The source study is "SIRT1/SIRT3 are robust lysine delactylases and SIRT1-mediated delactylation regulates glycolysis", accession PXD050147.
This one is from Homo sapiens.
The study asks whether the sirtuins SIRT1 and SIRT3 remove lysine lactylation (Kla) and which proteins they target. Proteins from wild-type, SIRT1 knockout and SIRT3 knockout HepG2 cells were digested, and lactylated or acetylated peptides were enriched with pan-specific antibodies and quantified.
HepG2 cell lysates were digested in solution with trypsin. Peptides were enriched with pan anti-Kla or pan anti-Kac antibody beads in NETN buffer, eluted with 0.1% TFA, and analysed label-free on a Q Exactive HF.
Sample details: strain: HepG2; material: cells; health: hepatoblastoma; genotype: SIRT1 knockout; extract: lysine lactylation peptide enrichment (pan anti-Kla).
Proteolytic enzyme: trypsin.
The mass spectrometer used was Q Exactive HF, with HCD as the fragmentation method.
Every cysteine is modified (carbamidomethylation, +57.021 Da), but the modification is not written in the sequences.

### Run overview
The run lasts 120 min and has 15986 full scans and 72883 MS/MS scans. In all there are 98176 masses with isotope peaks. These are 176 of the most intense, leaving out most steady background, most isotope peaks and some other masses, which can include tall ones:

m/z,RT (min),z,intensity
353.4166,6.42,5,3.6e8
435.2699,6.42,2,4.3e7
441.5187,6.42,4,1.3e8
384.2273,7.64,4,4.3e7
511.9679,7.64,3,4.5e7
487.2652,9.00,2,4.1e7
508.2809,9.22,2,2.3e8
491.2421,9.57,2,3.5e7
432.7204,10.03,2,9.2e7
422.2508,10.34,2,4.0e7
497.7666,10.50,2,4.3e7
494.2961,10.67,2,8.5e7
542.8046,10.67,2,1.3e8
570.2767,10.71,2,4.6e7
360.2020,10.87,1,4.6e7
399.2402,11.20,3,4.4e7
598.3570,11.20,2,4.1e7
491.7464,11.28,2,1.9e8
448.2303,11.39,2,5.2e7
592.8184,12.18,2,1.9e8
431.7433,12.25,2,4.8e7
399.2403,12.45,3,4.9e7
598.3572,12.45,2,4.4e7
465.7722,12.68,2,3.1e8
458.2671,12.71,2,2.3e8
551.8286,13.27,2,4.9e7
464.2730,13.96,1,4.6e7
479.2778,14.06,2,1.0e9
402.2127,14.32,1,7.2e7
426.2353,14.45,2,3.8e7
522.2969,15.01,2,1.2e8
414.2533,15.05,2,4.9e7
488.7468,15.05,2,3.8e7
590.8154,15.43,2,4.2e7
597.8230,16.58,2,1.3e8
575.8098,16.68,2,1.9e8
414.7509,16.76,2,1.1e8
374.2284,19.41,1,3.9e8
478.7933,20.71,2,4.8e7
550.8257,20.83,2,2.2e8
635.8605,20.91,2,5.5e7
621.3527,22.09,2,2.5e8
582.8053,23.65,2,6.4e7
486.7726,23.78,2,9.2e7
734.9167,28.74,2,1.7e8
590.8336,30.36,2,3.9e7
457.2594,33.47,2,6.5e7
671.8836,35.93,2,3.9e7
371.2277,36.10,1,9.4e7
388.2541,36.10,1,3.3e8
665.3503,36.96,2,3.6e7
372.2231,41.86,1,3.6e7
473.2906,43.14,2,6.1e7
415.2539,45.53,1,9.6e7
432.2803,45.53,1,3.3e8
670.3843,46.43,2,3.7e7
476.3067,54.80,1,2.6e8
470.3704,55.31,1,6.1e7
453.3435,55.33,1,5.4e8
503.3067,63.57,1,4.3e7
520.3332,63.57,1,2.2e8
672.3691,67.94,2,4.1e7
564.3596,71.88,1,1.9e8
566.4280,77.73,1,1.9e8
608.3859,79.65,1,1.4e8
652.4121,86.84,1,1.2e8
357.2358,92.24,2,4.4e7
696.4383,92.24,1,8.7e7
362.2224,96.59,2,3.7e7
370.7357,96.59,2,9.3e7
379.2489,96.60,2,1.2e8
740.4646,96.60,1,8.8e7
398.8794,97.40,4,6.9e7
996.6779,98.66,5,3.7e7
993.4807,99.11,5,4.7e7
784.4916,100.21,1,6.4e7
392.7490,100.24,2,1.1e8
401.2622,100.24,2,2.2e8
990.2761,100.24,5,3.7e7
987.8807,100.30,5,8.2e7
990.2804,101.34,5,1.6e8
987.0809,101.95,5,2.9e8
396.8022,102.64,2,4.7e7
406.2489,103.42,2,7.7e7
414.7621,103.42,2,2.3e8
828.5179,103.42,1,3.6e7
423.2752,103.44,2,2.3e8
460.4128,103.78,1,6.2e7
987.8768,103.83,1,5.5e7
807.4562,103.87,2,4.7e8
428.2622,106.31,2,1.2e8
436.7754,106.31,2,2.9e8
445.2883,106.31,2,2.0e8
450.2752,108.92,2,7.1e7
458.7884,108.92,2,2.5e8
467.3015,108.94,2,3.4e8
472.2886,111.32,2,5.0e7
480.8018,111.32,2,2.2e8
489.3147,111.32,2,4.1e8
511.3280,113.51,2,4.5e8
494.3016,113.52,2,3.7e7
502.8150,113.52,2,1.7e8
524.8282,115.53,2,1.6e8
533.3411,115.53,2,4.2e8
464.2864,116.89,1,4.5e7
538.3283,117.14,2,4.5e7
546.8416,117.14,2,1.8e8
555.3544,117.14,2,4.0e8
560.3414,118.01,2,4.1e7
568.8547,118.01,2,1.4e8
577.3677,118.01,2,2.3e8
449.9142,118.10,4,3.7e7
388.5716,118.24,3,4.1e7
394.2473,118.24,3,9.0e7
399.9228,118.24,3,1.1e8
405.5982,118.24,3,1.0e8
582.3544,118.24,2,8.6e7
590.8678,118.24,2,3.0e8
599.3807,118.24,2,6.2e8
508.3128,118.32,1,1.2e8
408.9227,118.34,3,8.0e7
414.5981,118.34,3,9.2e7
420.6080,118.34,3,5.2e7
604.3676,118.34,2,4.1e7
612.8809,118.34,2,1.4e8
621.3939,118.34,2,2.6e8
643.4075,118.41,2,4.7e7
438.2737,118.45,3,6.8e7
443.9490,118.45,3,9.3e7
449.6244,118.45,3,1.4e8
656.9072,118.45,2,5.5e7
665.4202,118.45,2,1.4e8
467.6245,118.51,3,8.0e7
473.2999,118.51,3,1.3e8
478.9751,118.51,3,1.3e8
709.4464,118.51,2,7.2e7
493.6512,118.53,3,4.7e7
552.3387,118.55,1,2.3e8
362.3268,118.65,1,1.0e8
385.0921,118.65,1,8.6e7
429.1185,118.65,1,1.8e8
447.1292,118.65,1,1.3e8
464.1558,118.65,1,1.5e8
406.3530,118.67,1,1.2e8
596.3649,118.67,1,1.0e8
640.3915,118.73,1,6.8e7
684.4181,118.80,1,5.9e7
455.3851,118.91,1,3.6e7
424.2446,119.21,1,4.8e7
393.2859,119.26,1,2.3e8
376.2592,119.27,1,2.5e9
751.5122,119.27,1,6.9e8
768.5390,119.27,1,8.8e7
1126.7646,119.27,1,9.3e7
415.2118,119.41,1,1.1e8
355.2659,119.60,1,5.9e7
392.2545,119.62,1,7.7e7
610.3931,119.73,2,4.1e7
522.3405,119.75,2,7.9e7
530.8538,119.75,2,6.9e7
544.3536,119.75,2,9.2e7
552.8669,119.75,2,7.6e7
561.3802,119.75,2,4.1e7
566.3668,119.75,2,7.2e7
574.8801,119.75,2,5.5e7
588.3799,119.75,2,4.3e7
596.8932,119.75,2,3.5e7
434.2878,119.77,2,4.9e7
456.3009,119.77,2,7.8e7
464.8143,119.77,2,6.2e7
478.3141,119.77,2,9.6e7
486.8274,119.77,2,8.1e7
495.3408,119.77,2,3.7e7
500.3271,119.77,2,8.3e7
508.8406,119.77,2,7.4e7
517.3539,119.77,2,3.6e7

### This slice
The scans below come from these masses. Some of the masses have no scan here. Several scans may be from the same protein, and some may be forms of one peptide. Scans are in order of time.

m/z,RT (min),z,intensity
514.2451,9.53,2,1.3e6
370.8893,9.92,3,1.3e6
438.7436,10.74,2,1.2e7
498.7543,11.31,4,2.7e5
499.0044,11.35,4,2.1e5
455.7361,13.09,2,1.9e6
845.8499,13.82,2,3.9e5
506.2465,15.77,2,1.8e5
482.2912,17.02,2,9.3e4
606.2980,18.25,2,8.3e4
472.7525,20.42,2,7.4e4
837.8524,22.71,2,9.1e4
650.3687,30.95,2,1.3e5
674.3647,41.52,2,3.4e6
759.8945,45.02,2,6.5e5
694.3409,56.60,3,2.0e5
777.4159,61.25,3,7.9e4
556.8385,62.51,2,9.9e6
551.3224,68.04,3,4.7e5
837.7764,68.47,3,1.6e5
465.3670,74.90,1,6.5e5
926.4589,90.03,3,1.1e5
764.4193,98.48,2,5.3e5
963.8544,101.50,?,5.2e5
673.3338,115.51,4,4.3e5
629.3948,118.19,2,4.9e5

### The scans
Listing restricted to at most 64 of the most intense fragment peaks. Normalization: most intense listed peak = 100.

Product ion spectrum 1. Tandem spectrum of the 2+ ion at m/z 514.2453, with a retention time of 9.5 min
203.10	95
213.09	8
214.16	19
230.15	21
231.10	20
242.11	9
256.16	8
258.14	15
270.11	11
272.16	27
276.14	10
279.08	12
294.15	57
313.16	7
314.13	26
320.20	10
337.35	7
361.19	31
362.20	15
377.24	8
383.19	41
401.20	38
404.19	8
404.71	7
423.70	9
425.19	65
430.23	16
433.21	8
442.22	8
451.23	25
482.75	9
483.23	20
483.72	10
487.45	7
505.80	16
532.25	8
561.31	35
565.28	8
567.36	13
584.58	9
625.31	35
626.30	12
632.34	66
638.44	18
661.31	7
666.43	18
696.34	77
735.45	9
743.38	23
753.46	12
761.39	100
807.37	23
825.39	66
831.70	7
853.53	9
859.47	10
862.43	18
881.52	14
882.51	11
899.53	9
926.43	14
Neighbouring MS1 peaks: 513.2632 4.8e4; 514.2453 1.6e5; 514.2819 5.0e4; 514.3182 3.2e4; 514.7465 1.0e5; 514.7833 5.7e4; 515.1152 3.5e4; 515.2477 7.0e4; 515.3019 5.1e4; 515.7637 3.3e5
Rank 1: TTEAK[Lactyl]MM[Oxidation]K (confidence 85%); else other (confidence 15%)
Identified fragments: 203.10 (b2); 230.15 (y2-CH4SO); 276.14 (y2-H2O); 294.15 (y2); 313.16 (y4 2+); 314.13 (b3-H2O); 361.19 (y3-CH4SO); 383.19 (internal EAK[Lactyl]-H2O); 401.20 (internal EAK[Lactyl]); 404.19 (y6-H2O 2+); 425.19 (y3); 532.25 (internal EAK[Lactyl]M); 561.31 (y4-CH4SO); 625.31 (y4); 632.34 (y5-CH4SO); 696.34 (y5); 761.39 (y6-CH4SO); 807.37 (y6-H2O); 825.39 (y6); 862.43 (y7-CH4SO); 926.43 (y7)

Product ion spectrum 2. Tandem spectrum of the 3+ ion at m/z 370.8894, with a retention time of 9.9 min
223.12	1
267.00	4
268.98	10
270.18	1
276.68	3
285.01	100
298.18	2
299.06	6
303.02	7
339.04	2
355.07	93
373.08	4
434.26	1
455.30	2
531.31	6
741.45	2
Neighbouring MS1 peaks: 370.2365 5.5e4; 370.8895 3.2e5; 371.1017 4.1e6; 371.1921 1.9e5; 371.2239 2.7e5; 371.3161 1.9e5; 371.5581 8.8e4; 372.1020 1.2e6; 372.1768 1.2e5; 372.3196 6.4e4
Rank 1: PSGKPLPK[Lactyl]SK (confidence 35%); else PSGKPLPKSK[Lactyl] (confidence 5%); else other (confidence 60%)
Identified fragments, taking the likeliest candidate: 434.26 (y3); 531.31 (y4); 741.45 (y6)

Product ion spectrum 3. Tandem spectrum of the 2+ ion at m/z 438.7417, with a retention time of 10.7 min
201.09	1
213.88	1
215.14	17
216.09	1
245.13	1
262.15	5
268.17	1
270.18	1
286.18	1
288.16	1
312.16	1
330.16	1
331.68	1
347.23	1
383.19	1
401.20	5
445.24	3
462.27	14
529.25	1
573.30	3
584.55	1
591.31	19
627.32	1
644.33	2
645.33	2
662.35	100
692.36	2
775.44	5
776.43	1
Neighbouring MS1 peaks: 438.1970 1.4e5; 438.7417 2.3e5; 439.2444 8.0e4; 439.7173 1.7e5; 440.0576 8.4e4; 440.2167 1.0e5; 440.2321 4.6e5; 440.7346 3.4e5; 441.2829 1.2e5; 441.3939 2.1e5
Rank 1: TLAEK[Lactyl]SR (confidence 75%); else other (confidence 25%)
Identified fragments: 201.09 (internal AE); 215.14 (b2); 245.13 (y2-NH3); 262.15 (y2); 268.17 (b3-H2O); 286.18 (b3); 288.16 (internal K[Lactyl]S); 312.16 (internal EK[Lactyl]-H2O); 330.16 (internal EK[Lactyl]); 331.68 (y5 2+); 383.19 (internal AEK[Lactyl]-H2O); 401.20 (internal AEK[Lactyl]); 445.24 (y3-NH3); 462.27 (y3); 573.30 (y4-H2O); 591.31 (y4); 644.33 (y5-H2O); 645.33 (y5-NH3); 662.35 (y5); 775.44 (y6)

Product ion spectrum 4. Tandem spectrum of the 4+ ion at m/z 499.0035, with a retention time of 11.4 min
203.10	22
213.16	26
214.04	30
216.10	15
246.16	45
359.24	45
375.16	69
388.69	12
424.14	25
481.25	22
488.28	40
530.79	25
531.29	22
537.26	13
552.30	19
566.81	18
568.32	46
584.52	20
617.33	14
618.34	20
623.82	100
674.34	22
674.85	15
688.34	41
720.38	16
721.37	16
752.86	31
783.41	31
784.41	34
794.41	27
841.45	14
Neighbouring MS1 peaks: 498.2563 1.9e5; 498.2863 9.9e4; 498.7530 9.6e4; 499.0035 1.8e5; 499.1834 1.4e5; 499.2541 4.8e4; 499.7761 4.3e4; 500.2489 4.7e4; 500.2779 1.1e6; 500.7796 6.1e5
Rank 1: RPK[Lactyl]HRPSEADEEELAR with an M+1 precursor (confidence 40%); else other (confidence 60%)
Identified fragments: 246.16 (y2); 359.24 (y3); 488.28 (y4); 530.79 (b8 2+); 617.33 (y5); 623.82 (b10 2+); 688.34 (b11 2+); 752.86 (b12 2+)

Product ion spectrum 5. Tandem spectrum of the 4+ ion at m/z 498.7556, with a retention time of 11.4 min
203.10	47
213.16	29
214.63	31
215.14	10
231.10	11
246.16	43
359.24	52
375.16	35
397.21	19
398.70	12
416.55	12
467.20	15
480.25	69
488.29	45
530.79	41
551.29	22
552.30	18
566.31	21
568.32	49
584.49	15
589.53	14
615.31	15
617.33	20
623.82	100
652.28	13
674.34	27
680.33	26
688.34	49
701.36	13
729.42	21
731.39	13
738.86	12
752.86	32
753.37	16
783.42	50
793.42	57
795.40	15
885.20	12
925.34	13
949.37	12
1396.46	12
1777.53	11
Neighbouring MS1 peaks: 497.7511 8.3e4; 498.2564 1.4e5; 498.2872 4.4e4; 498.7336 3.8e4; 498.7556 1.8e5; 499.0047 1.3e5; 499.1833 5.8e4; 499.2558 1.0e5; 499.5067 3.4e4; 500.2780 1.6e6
Rank 1: RPK[Lactyl]HRPSEADEEELAR (confidence 35%); else other (confidence 65%)
Identified fragments: 246.16 (y2); 359.24 (y3); 488.29 (y4); 530.79 (b8 2+); 566.31 (b9 2+); 615.31 (b10-NH3 2+); 617.33 (y5); 623.82 (b10 2+); 688.34 (b11 2+); 729.42 (b5-H2O); 752.86 (b12 2+)

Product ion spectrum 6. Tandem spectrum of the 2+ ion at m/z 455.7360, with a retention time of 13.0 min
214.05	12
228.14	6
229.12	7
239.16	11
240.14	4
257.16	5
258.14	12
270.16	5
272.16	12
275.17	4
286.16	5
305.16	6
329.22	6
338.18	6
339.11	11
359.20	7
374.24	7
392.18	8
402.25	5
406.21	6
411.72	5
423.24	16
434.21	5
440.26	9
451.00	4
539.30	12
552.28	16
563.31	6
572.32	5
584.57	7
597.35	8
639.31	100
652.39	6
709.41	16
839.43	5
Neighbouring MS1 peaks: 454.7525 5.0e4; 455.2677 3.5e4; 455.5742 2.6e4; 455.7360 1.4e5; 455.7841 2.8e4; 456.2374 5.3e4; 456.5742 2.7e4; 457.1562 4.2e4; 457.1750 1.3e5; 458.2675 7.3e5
Rank 1: AK[Lactyl]SETFR (confidence 75%); else other (confidence 25%)
Identified fragments: 272.16 (b2); 305.16 (y2-NH3); 359.20 (b3); 406.21 (y3-NH3); 423.24 (y3); 552.28 (y4); 639.31 (y5); 839.43 (y6)

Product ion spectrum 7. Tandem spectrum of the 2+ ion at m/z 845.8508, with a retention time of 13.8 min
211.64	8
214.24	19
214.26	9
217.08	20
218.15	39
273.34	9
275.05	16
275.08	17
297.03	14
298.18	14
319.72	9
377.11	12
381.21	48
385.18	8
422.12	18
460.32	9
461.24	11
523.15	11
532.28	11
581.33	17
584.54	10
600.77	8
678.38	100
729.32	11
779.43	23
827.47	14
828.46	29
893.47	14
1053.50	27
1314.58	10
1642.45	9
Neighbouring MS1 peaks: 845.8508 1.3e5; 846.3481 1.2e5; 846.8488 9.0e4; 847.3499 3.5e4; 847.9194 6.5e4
Rank 1: SECNM[Oxidation]CNTPK[Lactyl]YAK (confidence 75%); else other (confidence 25%)
Identified fragments: 217.08 (b2); 218.15 (y2); 275.08 (internal CN); 298.18 (internal PK[Lactyl]); 377.11 (b3); 381.21 (y3); 422.12 (internal CNM[Oxidation]); 461.24 (internal PK[Lactyl]Y); 581.33 (y4); 600.77 (y9 2+); 678.38 (y5); 779.43 (y6); 893.47 (y7); 1053.50 (y8); 1314.58 (y10)

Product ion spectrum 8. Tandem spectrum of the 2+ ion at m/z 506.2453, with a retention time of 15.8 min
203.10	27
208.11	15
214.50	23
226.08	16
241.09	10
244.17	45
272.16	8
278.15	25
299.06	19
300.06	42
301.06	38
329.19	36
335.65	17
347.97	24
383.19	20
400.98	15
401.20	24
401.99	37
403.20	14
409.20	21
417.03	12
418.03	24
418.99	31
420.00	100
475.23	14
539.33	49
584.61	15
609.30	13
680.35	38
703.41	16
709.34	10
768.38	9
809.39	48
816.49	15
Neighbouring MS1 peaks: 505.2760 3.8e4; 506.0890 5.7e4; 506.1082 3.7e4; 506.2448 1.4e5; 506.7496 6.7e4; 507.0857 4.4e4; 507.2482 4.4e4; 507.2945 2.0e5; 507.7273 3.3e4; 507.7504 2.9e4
Compared with scan 1, this peptide measures about 16.00 Da lighter. Recurring here: scan 1's b2. Moved by the same mass: scan 1's y2 to 278.15, y3 to 409.20, y5 to 680.35, y6 to 809.39.
Rank 1: TTEAK[Lactyl]MMK (confidence 90%)
Identified fragments: 203.10 (b2); 278.15 (y2); 409.20 (y3); 680.35 (y5); 809.39 (y6)

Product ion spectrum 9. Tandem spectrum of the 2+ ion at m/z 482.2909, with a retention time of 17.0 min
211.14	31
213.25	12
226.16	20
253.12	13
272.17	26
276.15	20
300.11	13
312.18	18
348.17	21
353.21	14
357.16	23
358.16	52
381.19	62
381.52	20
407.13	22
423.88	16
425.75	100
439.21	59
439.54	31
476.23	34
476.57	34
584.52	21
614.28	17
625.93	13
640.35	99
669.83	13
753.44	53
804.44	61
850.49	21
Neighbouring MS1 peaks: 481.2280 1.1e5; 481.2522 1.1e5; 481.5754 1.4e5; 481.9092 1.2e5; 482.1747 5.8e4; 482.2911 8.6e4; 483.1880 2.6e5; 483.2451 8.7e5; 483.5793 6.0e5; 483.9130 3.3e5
Rank 1: LPIQK[Lactyl]HR (confidence 70%); else other (confidence 30%)
Identified fragments: 211.14 (b2); 312.18 (y2); 425.75 (y6 2+); 640.35 (y4); 753.44 (y5); 850.49 (y6)

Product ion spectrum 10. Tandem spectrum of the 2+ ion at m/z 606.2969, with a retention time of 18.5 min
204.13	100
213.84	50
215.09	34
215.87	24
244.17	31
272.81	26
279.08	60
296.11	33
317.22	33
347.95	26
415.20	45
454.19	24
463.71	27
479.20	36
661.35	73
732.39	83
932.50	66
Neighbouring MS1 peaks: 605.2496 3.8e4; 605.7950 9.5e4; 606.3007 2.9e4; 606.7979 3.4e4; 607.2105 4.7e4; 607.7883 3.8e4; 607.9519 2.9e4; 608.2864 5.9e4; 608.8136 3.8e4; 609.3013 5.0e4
Rank 1: M[Oxidation]MK[Lactyl]AGGTEIGK with an M+1 precursor (confidence 45%); else MM[Oxidation]K[Lactyl]AGGTEIGK with an M+1 precursor (confidence 30%); else other (confidence 25%)
Identified fragments, taking the likeliest candidate: 204.13 (y2); 215.09 (b2-CH4SO); 279.08 (b2); 317.22 (y3); 415.20 (b3-CH4SO); 479.20 (b3); 661.35 (y7); 732.39 (y8); 932.50 (y9)

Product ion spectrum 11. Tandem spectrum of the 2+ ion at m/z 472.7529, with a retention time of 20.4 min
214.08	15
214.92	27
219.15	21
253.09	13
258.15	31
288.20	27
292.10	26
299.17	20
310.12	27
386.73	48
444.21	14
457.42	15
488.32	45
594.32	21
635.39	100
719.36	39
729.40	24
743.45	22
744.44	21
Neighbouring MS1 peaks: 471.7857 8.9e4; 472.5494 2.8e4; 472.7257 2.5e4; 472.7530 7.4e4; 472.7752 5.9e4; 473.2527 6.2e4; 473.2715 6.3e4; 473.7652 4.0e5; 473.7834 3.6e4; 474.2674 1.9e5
Rank 1: GDHFK[Lactyl]LR (confidence 90%)
Identified fragments: 288.20 (y2); 292.10 (b3-H2O); 310.12 (b3); 386.73 (y5 2+); 488.32 (y3); 635.39 (y4)

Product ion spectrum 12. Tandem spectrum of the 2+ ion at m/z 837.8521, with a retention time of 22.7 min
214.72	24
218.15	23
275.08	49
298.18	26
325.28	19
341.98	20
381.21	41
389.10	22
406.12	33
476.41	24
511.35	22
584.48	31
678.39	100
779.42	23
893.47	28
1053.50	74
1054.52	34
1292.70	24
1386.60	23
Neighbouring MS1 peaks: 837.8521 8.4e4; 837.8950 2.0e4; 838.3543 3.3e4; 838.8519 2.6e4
Rank 1: SECNMCNTPK[Lactyl]YAK (confidence 75%); else other (confidence 25%)
Identified fragments: 218.15 (y2); 275.08 (internal CN); 298.18 (internal PK[Lactyl]); 381.21 (y3); 406.12 (internal CNM); 678.39 (y5); 779.42 (y6); 893.47 (y7); 1053.50 (y8)

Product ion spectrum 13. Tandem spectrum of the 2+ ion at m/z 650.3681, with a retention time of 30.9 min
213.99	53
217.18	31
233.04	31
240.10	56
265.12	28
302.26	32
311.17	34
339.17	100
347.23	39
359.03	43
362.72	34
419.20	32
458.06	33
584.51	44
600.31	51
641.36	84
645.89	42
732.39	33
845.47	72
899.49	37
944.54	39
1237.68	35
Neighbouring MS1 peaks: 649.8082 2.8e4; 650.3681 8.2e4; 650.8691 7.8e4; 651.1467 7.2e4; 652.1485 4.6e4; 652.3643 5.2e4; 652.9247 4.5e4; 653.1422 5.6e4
Rank 1: QQVVLENAAK[Lactyl]K (confidence 30%); else QQVVLENAAKK[Lactyl] (confidence 5%); else other (confidence 65%)
Identified fragments, taking the likeliest candidate: 240.10 (b2-NH3); 339.17 (b3-NH3); 347.23 (y2); 641.36 (parent-H2O 2+); 732.39 (y6); 845.47 (y7); 944.54 (y8)

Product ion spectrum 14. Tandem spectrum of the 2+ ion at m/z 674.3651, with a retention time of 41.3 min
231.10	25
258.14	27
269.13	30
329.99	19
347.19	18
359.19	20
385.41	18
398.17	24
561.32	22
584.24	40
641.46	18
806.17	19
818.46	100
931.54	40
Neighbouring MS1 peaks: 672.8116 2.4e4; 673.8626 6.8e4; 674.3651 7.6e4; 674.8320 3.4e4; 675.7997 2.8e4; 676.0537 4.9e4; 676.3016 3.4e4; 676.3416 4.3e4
Rank 1: AGGTEIGK[Lactyl]TLAEK with an M+1 precursor (confidence 40%); else other (confidence 60%)
Identified fragments: 231.10 (internal TE); 258.14 (y2-H2O); 269.13 (b4-H2O); 347.19 (y3); 359.19 (internal GK[Lactyl]T); 398.17 (b5-H2O); 561.32 (y5); 818.46 (y7); 931.54 (y8)

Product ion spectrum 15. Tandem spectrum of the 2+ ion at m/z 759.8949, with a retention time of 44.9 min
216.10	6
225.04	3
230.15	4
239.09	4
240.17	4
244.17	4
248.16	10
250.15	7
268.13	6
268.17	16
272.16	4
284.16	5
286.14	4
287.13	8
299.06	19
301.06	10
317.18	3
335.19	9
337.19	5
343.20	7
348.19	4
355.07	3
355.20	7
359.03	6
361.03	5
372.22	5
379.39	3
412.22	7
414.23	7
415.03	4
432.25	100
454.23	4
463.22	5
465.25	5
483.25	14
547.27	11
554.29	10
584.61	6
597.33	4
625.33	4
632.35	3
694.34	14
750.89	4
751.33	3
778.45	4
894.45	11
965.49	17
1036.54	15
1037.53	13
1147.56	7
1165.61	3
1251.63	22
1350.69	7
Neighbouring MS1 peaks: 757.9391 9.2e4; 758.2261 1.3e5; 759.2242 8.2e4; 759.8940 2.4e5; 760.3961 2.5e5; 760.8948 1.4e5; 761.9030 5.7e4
Rank 1: APVSQAAK[Lactyl]FDPSTK (confidence 75%); else other (confidence 25%)
Identified fragments: 216.10 (internal SQ); 230.15 (y2-H2O); 240.17 (a3); 244.17 (internal AK[Lactyl]-CO); 248.16 (y2); 250.15 (b3-H2O); 268.13 (internal PST-H2O); 268.17 (b3); 272.16 (internal AK[Lactyl]); 284.16 (internal PVS); 286.14 (internal PST); 287.13 (internal SQA); 317.18 (y3-H2O); 335.19 (y3); 337.19 (b4-H2O); 343.20 (internal AAK[Lactyl]); 348.19 (internal K[Lactyl]F); 355.20 (b4); 412.22 (internal PVSQ); 414.23 (y4-H2O); 432.25 (y4); 463.22 (internal K[Lactyl]FD); 465.25 (b5-H2O); 483.25 (b5); 547.27 (y5); 554.29 (b6); 625.33 (b7); 694.34 (y6); 750.89 (parent-H2O 2+); 894.45 (y7); 965.49 (y8); 1036.54 (y9); 1147.56 (y10-NH3); 1251.63 (y11); 1350.69 (y12)

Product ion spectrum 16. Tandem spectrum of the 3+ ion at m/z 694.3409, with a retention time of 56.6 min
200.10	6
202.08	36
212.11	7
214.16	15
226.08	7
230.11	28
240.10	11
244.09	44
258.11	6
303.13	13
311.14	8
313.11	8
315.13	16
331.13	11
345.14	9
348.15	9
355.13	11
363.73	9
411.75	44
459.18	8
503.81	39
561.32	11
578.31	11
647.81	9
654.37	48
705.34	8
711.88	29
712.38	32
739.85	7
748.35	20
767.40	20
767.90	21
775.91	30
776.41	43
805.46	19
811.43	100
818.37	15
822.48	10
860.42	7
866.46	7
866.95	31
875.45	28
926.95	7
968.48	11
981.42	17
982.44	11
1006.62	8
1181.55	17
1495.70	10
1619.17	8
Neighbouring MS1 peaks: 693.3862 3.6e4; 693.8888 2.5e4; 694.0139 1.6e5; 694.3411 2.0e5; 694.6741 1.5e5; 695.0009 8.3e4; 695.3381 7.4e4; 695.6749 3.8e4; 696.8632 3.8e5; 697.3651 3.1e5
Rank 1: SGGEQAQDWDALPPK[Lactyl]RPR with an M+1 precursor (confidence 90%)
Identified fragments: 200.10 (internal QA); 202.08 (b3); 230.11 (internal EQ-CO); 240.10 (internal EQ-H2O); 244.09 (internal QD); 258.11 (internal EQ); 303.13 (a4); 313.11 (b4-H2O); 315.13 (internal GEQ); 331.13 (b4); 411.75 (y6 2+); 459.18 (b5); 503.81 (y8 2+); 561.32 (y9 2+); 654.37 (y10 2+); 711.88 (y11 2+); 712.38 (y11 2+ M+1); 767.40 (y12-NH3 2+); 767.90 (y12-NH3 2+ M+1); 775.91 (y12 2+); 776.41 (y12 2+ M+1); 805.46 (y6-NH3); 811.43 (y13 2+); 818.37 (b15-NH3 2+); 822.48 (y6); 866.46 (y14-H2O 2+); 866.95 (y14-NH3 2+); 875.45 (y14 2+); 968.48 (y16 2+); 1006.62 (y8)

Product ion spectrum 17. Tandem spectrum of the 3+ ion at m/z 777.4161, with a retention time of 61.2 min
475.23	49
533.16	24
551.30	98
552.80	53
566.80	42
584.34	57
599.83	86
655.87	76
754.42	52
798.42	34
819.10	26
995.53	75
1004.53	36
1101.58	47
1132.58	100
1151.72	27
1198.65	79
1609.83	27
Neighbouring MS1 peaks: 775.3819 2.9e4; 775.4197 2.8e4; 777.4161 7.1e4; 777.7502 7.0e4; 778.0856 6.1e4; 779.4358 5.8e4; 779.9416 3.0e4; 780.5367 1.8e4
Rank 1: RPSAAAK[Lactyl]PSGHPPPGDFIALGSK (confidence 35%); else other (confidence 65%)
Identified fragments: 551.30 (y11 2+); 566.80 (b11 2+); 599.83 (y12 2+); 754.42 (b7); 995.53 (b10); 1004.53 (y10); 1132.58 (b11); 1198.65 (y12)

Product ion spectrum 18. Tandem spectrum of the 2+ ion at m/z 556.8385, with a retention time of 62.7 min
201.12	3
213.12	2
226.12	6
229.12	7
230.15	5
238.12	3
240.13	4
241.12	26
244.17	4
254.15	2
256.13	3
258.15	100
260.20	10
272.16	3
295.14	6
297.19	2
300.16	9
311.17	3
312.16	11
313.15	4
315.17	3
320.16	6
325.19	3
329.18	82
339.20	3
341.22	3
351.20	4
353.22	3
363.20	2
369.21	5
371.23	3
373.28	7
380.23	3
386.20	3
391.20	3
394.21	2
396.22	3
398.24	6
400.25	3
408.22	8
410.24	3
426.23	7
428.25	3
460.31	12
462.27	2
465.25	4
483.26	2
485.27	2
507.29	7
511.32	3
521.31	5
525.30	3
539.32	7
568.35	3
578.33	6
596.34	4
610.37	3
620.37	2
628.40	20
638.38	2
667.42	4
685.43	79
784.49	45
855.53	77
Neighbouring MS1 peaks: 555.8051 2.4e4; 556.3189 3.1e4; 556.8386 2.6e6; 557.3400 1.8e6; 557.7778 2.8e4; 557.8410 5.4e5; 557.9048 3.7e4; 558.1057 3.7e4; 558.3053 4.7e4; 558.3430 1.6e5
Rank 1: GK[Lactyl]AVGPASILK (confidence 75%); else other (confidence 25%)
Identified fragments: 201.12 (internal SI); 226.12 (internal GPA); 230.15 (a2); 238.12 (internal PAS-H2O); 240.13 (b2-H2O); 241.12 (b2-NH3); 244.17 (internal K[Lactyl]A-CO); 254.15 (internal VGP); 256.13 (internal PAS); 258.15 (b2); 260.20 (y2); 272.16 (internal K[Lactyl]A); 311.17 (b3-H2O); 312.16 (b3-NH3); 313.15 (internal GPAS); 325.19 (internal AVGP); 329.18 (b3); 369.21 (internal PASI); 371.23 (internal K[Lactyl]AV); 373.28 (y3); 400.25 (a4); 410.24 (b4-H2O); 428.25 (b4); 460.31 (y4); 485.27 (b5); 628.40 (y6); 667.42 (y7-H2O); 685.43 (y7); 784.49 (y8); 855.53 (y9)

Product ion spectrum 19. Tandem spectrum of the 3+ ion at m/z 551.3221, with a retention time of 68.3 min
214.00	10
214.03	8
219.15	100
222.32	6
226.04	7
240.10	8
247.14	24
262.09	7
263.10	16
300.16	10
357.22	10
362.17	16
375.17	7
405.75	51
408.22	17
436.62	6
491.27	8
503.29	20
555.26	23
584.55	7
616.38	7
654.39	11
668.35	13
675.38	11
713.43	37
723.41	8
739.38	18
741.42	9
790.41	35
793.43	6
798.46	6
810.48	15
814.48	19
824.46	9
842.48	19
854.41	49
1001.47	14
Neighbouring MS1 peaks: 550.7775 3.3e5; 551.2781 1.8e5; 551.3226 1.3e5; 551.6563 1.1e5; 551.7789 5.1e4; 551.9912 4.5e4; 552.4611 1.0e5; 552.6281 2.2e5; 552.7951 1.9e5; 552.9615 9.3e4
Rank 1: RPK[Lactyl]LSSTPPLSALGR (confidence 40%); else other (confidence 60%)
Identified fragments: 357.22 (y7 2+); 405.75 (y8 2+); 491.27 (y10-NH3 2+); 503.29 (y5); 616.38 (y6); 654.39 (b5); 713.43 (y7); 723.41 (b6-H2O); 741.42 (b6); 810.48 (y8); 814.48 (a7); 824.46 (b7-H2O); 842.48 (b7)

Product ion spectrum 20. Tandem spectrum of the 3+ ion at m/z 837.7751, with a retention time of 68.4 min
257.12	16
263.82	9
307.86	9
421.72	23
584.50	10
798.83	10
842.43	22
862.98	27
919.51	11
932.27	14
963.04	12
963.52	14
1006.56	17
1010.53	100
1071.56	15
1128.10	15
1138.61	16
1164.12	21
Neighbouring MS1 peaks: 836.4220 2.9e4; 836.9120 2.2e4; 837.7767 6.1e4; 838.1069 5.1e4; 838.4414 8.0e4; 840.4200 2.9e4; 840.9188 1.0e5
Rank 1: GQANESK[Lactyl]TASTLLKPAPSGLPSER (confidence 40%); else other (confidence 60%)
Identified fragments: 257.12 (b3); 421.72 (y8 2+); 842.43 (y8); 862.98 (y17 2+); 963.04 (y18 2+); 1006.56 (y19 2+); 1010.53 (y10); 1128.10 (y21 2+); 1138.61 (y11)

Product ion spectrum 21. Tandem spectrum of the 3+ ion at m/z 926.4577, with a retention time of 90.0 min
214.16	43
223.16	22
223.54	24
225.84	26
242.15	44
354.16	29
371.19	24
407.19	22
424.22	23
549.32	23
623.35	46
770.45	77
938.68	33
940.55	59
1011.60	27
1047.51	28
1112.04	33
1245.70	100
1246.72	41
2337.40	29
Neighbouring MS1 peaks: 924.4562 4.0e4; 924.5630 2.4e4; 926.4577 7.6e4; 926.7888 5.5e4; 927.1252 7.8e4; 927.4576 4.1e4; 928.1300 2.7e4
Rank 1: QLEALENDNFQDDPHAGLPQLGK[Lactyl]R (confidence 35%); else other (confidence 65%)
Identified fragments: 214.16 (a2); 242.15 (b2); 354.16 (b3-NH3); 371.19 (b3); 424.22 (b4-H2O); 623.35 (y11 2+); 770.45 (y6); 940.55 (y8); 1011.60 (y9); 1047.51 (y18 2+); 1112.04 (y19 2+); 1245.70 (y11)

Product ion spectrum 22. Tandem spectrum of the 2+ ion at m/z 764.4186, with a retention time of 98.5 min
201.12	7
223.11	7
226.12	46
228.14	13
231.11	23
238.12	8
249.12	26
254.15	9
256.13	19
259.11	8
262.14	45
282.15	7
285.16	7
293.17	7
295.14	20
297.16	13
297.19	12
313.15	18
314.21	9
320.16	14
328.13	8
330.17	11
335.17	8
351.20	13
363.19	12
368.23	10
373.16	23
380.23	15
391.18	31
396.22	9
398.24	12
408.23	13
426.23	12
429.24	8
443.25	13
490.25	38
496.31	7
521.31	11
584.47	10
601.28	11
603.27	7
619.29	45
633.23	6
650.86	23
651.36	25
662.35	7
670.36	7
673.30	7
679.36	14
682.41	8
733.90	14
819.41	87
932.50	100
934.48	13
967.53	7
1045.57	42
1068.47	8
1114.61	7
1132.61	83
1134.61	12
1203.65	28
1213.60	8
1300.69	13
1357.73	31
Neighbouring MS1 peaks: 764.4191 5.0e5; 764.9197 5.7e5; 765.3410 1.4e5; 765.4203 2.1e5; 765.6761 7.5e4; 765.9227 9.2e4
Rank 1: AVGPASILK[Lactyl]EVEDK (confidence 75%); else other (confidence 25%)
Identified fragments: 201.12 (internal SI); 226.12 (internal GPA); 228.14 (b3); 238.12 (internal PAS-H2O); 254.15 (internal VGP); 256.13 (internal PAS); 262.14 (y2); 313.15 (internal GPAS); 314.21 (internal LK[Lactyl]); 330.17 (internal K[Lactyl]E); 368.23 (a5); 391.18 (y3); 396.22 (b5); 429.24 (internal K[Lactyl]EV); 443.25 (internal LK[Lactyl]E); 490.25 (y4); 601.28 (y5-H2O); 619.29 (y5); 650.86 (y11 2+); 651.36 (y11 2+ M+1); 670.36 (y12-H2O 2+); 679.36 (y12 2+); 819.41 (y6); 932.50 (y7); 1045.57 (y8); 1114.61 (y9-H2O); 1132.61 (y9); 1203.65 (y10); 1300.69 (y11); 1357.73 (y12)

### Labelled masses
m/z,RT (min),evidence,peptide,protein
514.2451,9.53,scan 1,TTEAK[Lactyl]MM[Oxidation]K,ZRANB2
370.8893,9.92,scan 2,PSGKPLPK[Lactyl]SK (only a guess),"DEK, if the peptide is right"
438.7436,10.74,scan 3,TLAEK[Lactyl]SR (uncertain),"ZRANB2, if the peptide is right"
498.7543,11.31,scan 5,RPK[Lactyl]HRPSEADEEELAR (only a guess),"AP3D1, if the peptide is right"
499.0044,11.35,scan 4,RPK[Lactyl]HRPSEADEEELAR with an M+1 precursor (only a guess),"AP3D1, if the peptide is right"
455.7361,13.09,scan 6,AK[Lactyl]SETFR (uncertain),"EXOSC10, if the peptide is right"
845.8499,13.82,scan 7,SECNM[Oxidation]CNTPK[Lactyl]YAK (uncertain),"ZRANB2, if the peptide is right"
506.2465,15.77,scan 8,TTEAK[Lactyl]MMK,ZRANB2
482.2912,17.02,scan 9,LPIQK[Lactyl]HR (uncertain),"AP3D1, if the peptide is right"
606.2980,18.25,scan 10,M[Oxidation]MK[Lactyl]AGGTEIGK with an M+1 precursor (only a guess),"ZRANB2, if the peptide is right"
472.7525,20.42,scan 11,GDHFK[Lactyl]LR,ZNHIT1
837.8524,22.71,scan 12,SECNMCNTPK[Lactyl]YAK (uncertain),"ZRANB2, if the peptide is right"
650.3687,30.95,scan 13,QQVVLENAAK[Lactyl]K (only a guess),"EXOSC10, if the peptide is right"
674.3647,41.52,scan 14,AGGTEIGK[Lactyl]TLAEK with an M+1 precursor (only a guess),"ZRANB2, if the peptide is right"
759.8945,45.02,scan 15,APVSQAAK[Lactyl]FDPSTK (uncertain),"EXOSC10, if the peptide is right"
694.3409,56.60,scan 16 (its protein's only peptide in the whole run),SGGEQAQDWDALPPK[Lactyl]RPR with an M+1 precursor,EMG1 (rests on one peptide)
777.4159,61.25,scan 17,RPSAAAK[Lactyl]PSGHPPPGDFIALGSK (only a guess),"INTS1, if the peptide is right"
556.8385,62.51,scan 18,GK[Lactyl]AVGPASILK (uncertain),"ZRANB2, if the peptide is right"
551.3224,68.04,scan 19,RPK[Lactyl]LSSTPPLSALGR (only a guess),"INTS1, if the peptide is right"
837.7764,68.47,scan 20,GQANESK[Lactyl]TASTLLKPAPSGLPSER (only a guess),"INTS1, if the peptide is right"
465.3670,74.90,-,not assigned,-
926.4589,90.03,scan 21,QLEALENDNFQDDPHAGLPQLGK[Lactyl]R (only a guess),"ZNHIT1, if the peptide is right"
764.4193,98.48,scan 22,AVGPASILK[Lactyl]EVEDK (uncertain),"ZRANB2, if the peptide is right"
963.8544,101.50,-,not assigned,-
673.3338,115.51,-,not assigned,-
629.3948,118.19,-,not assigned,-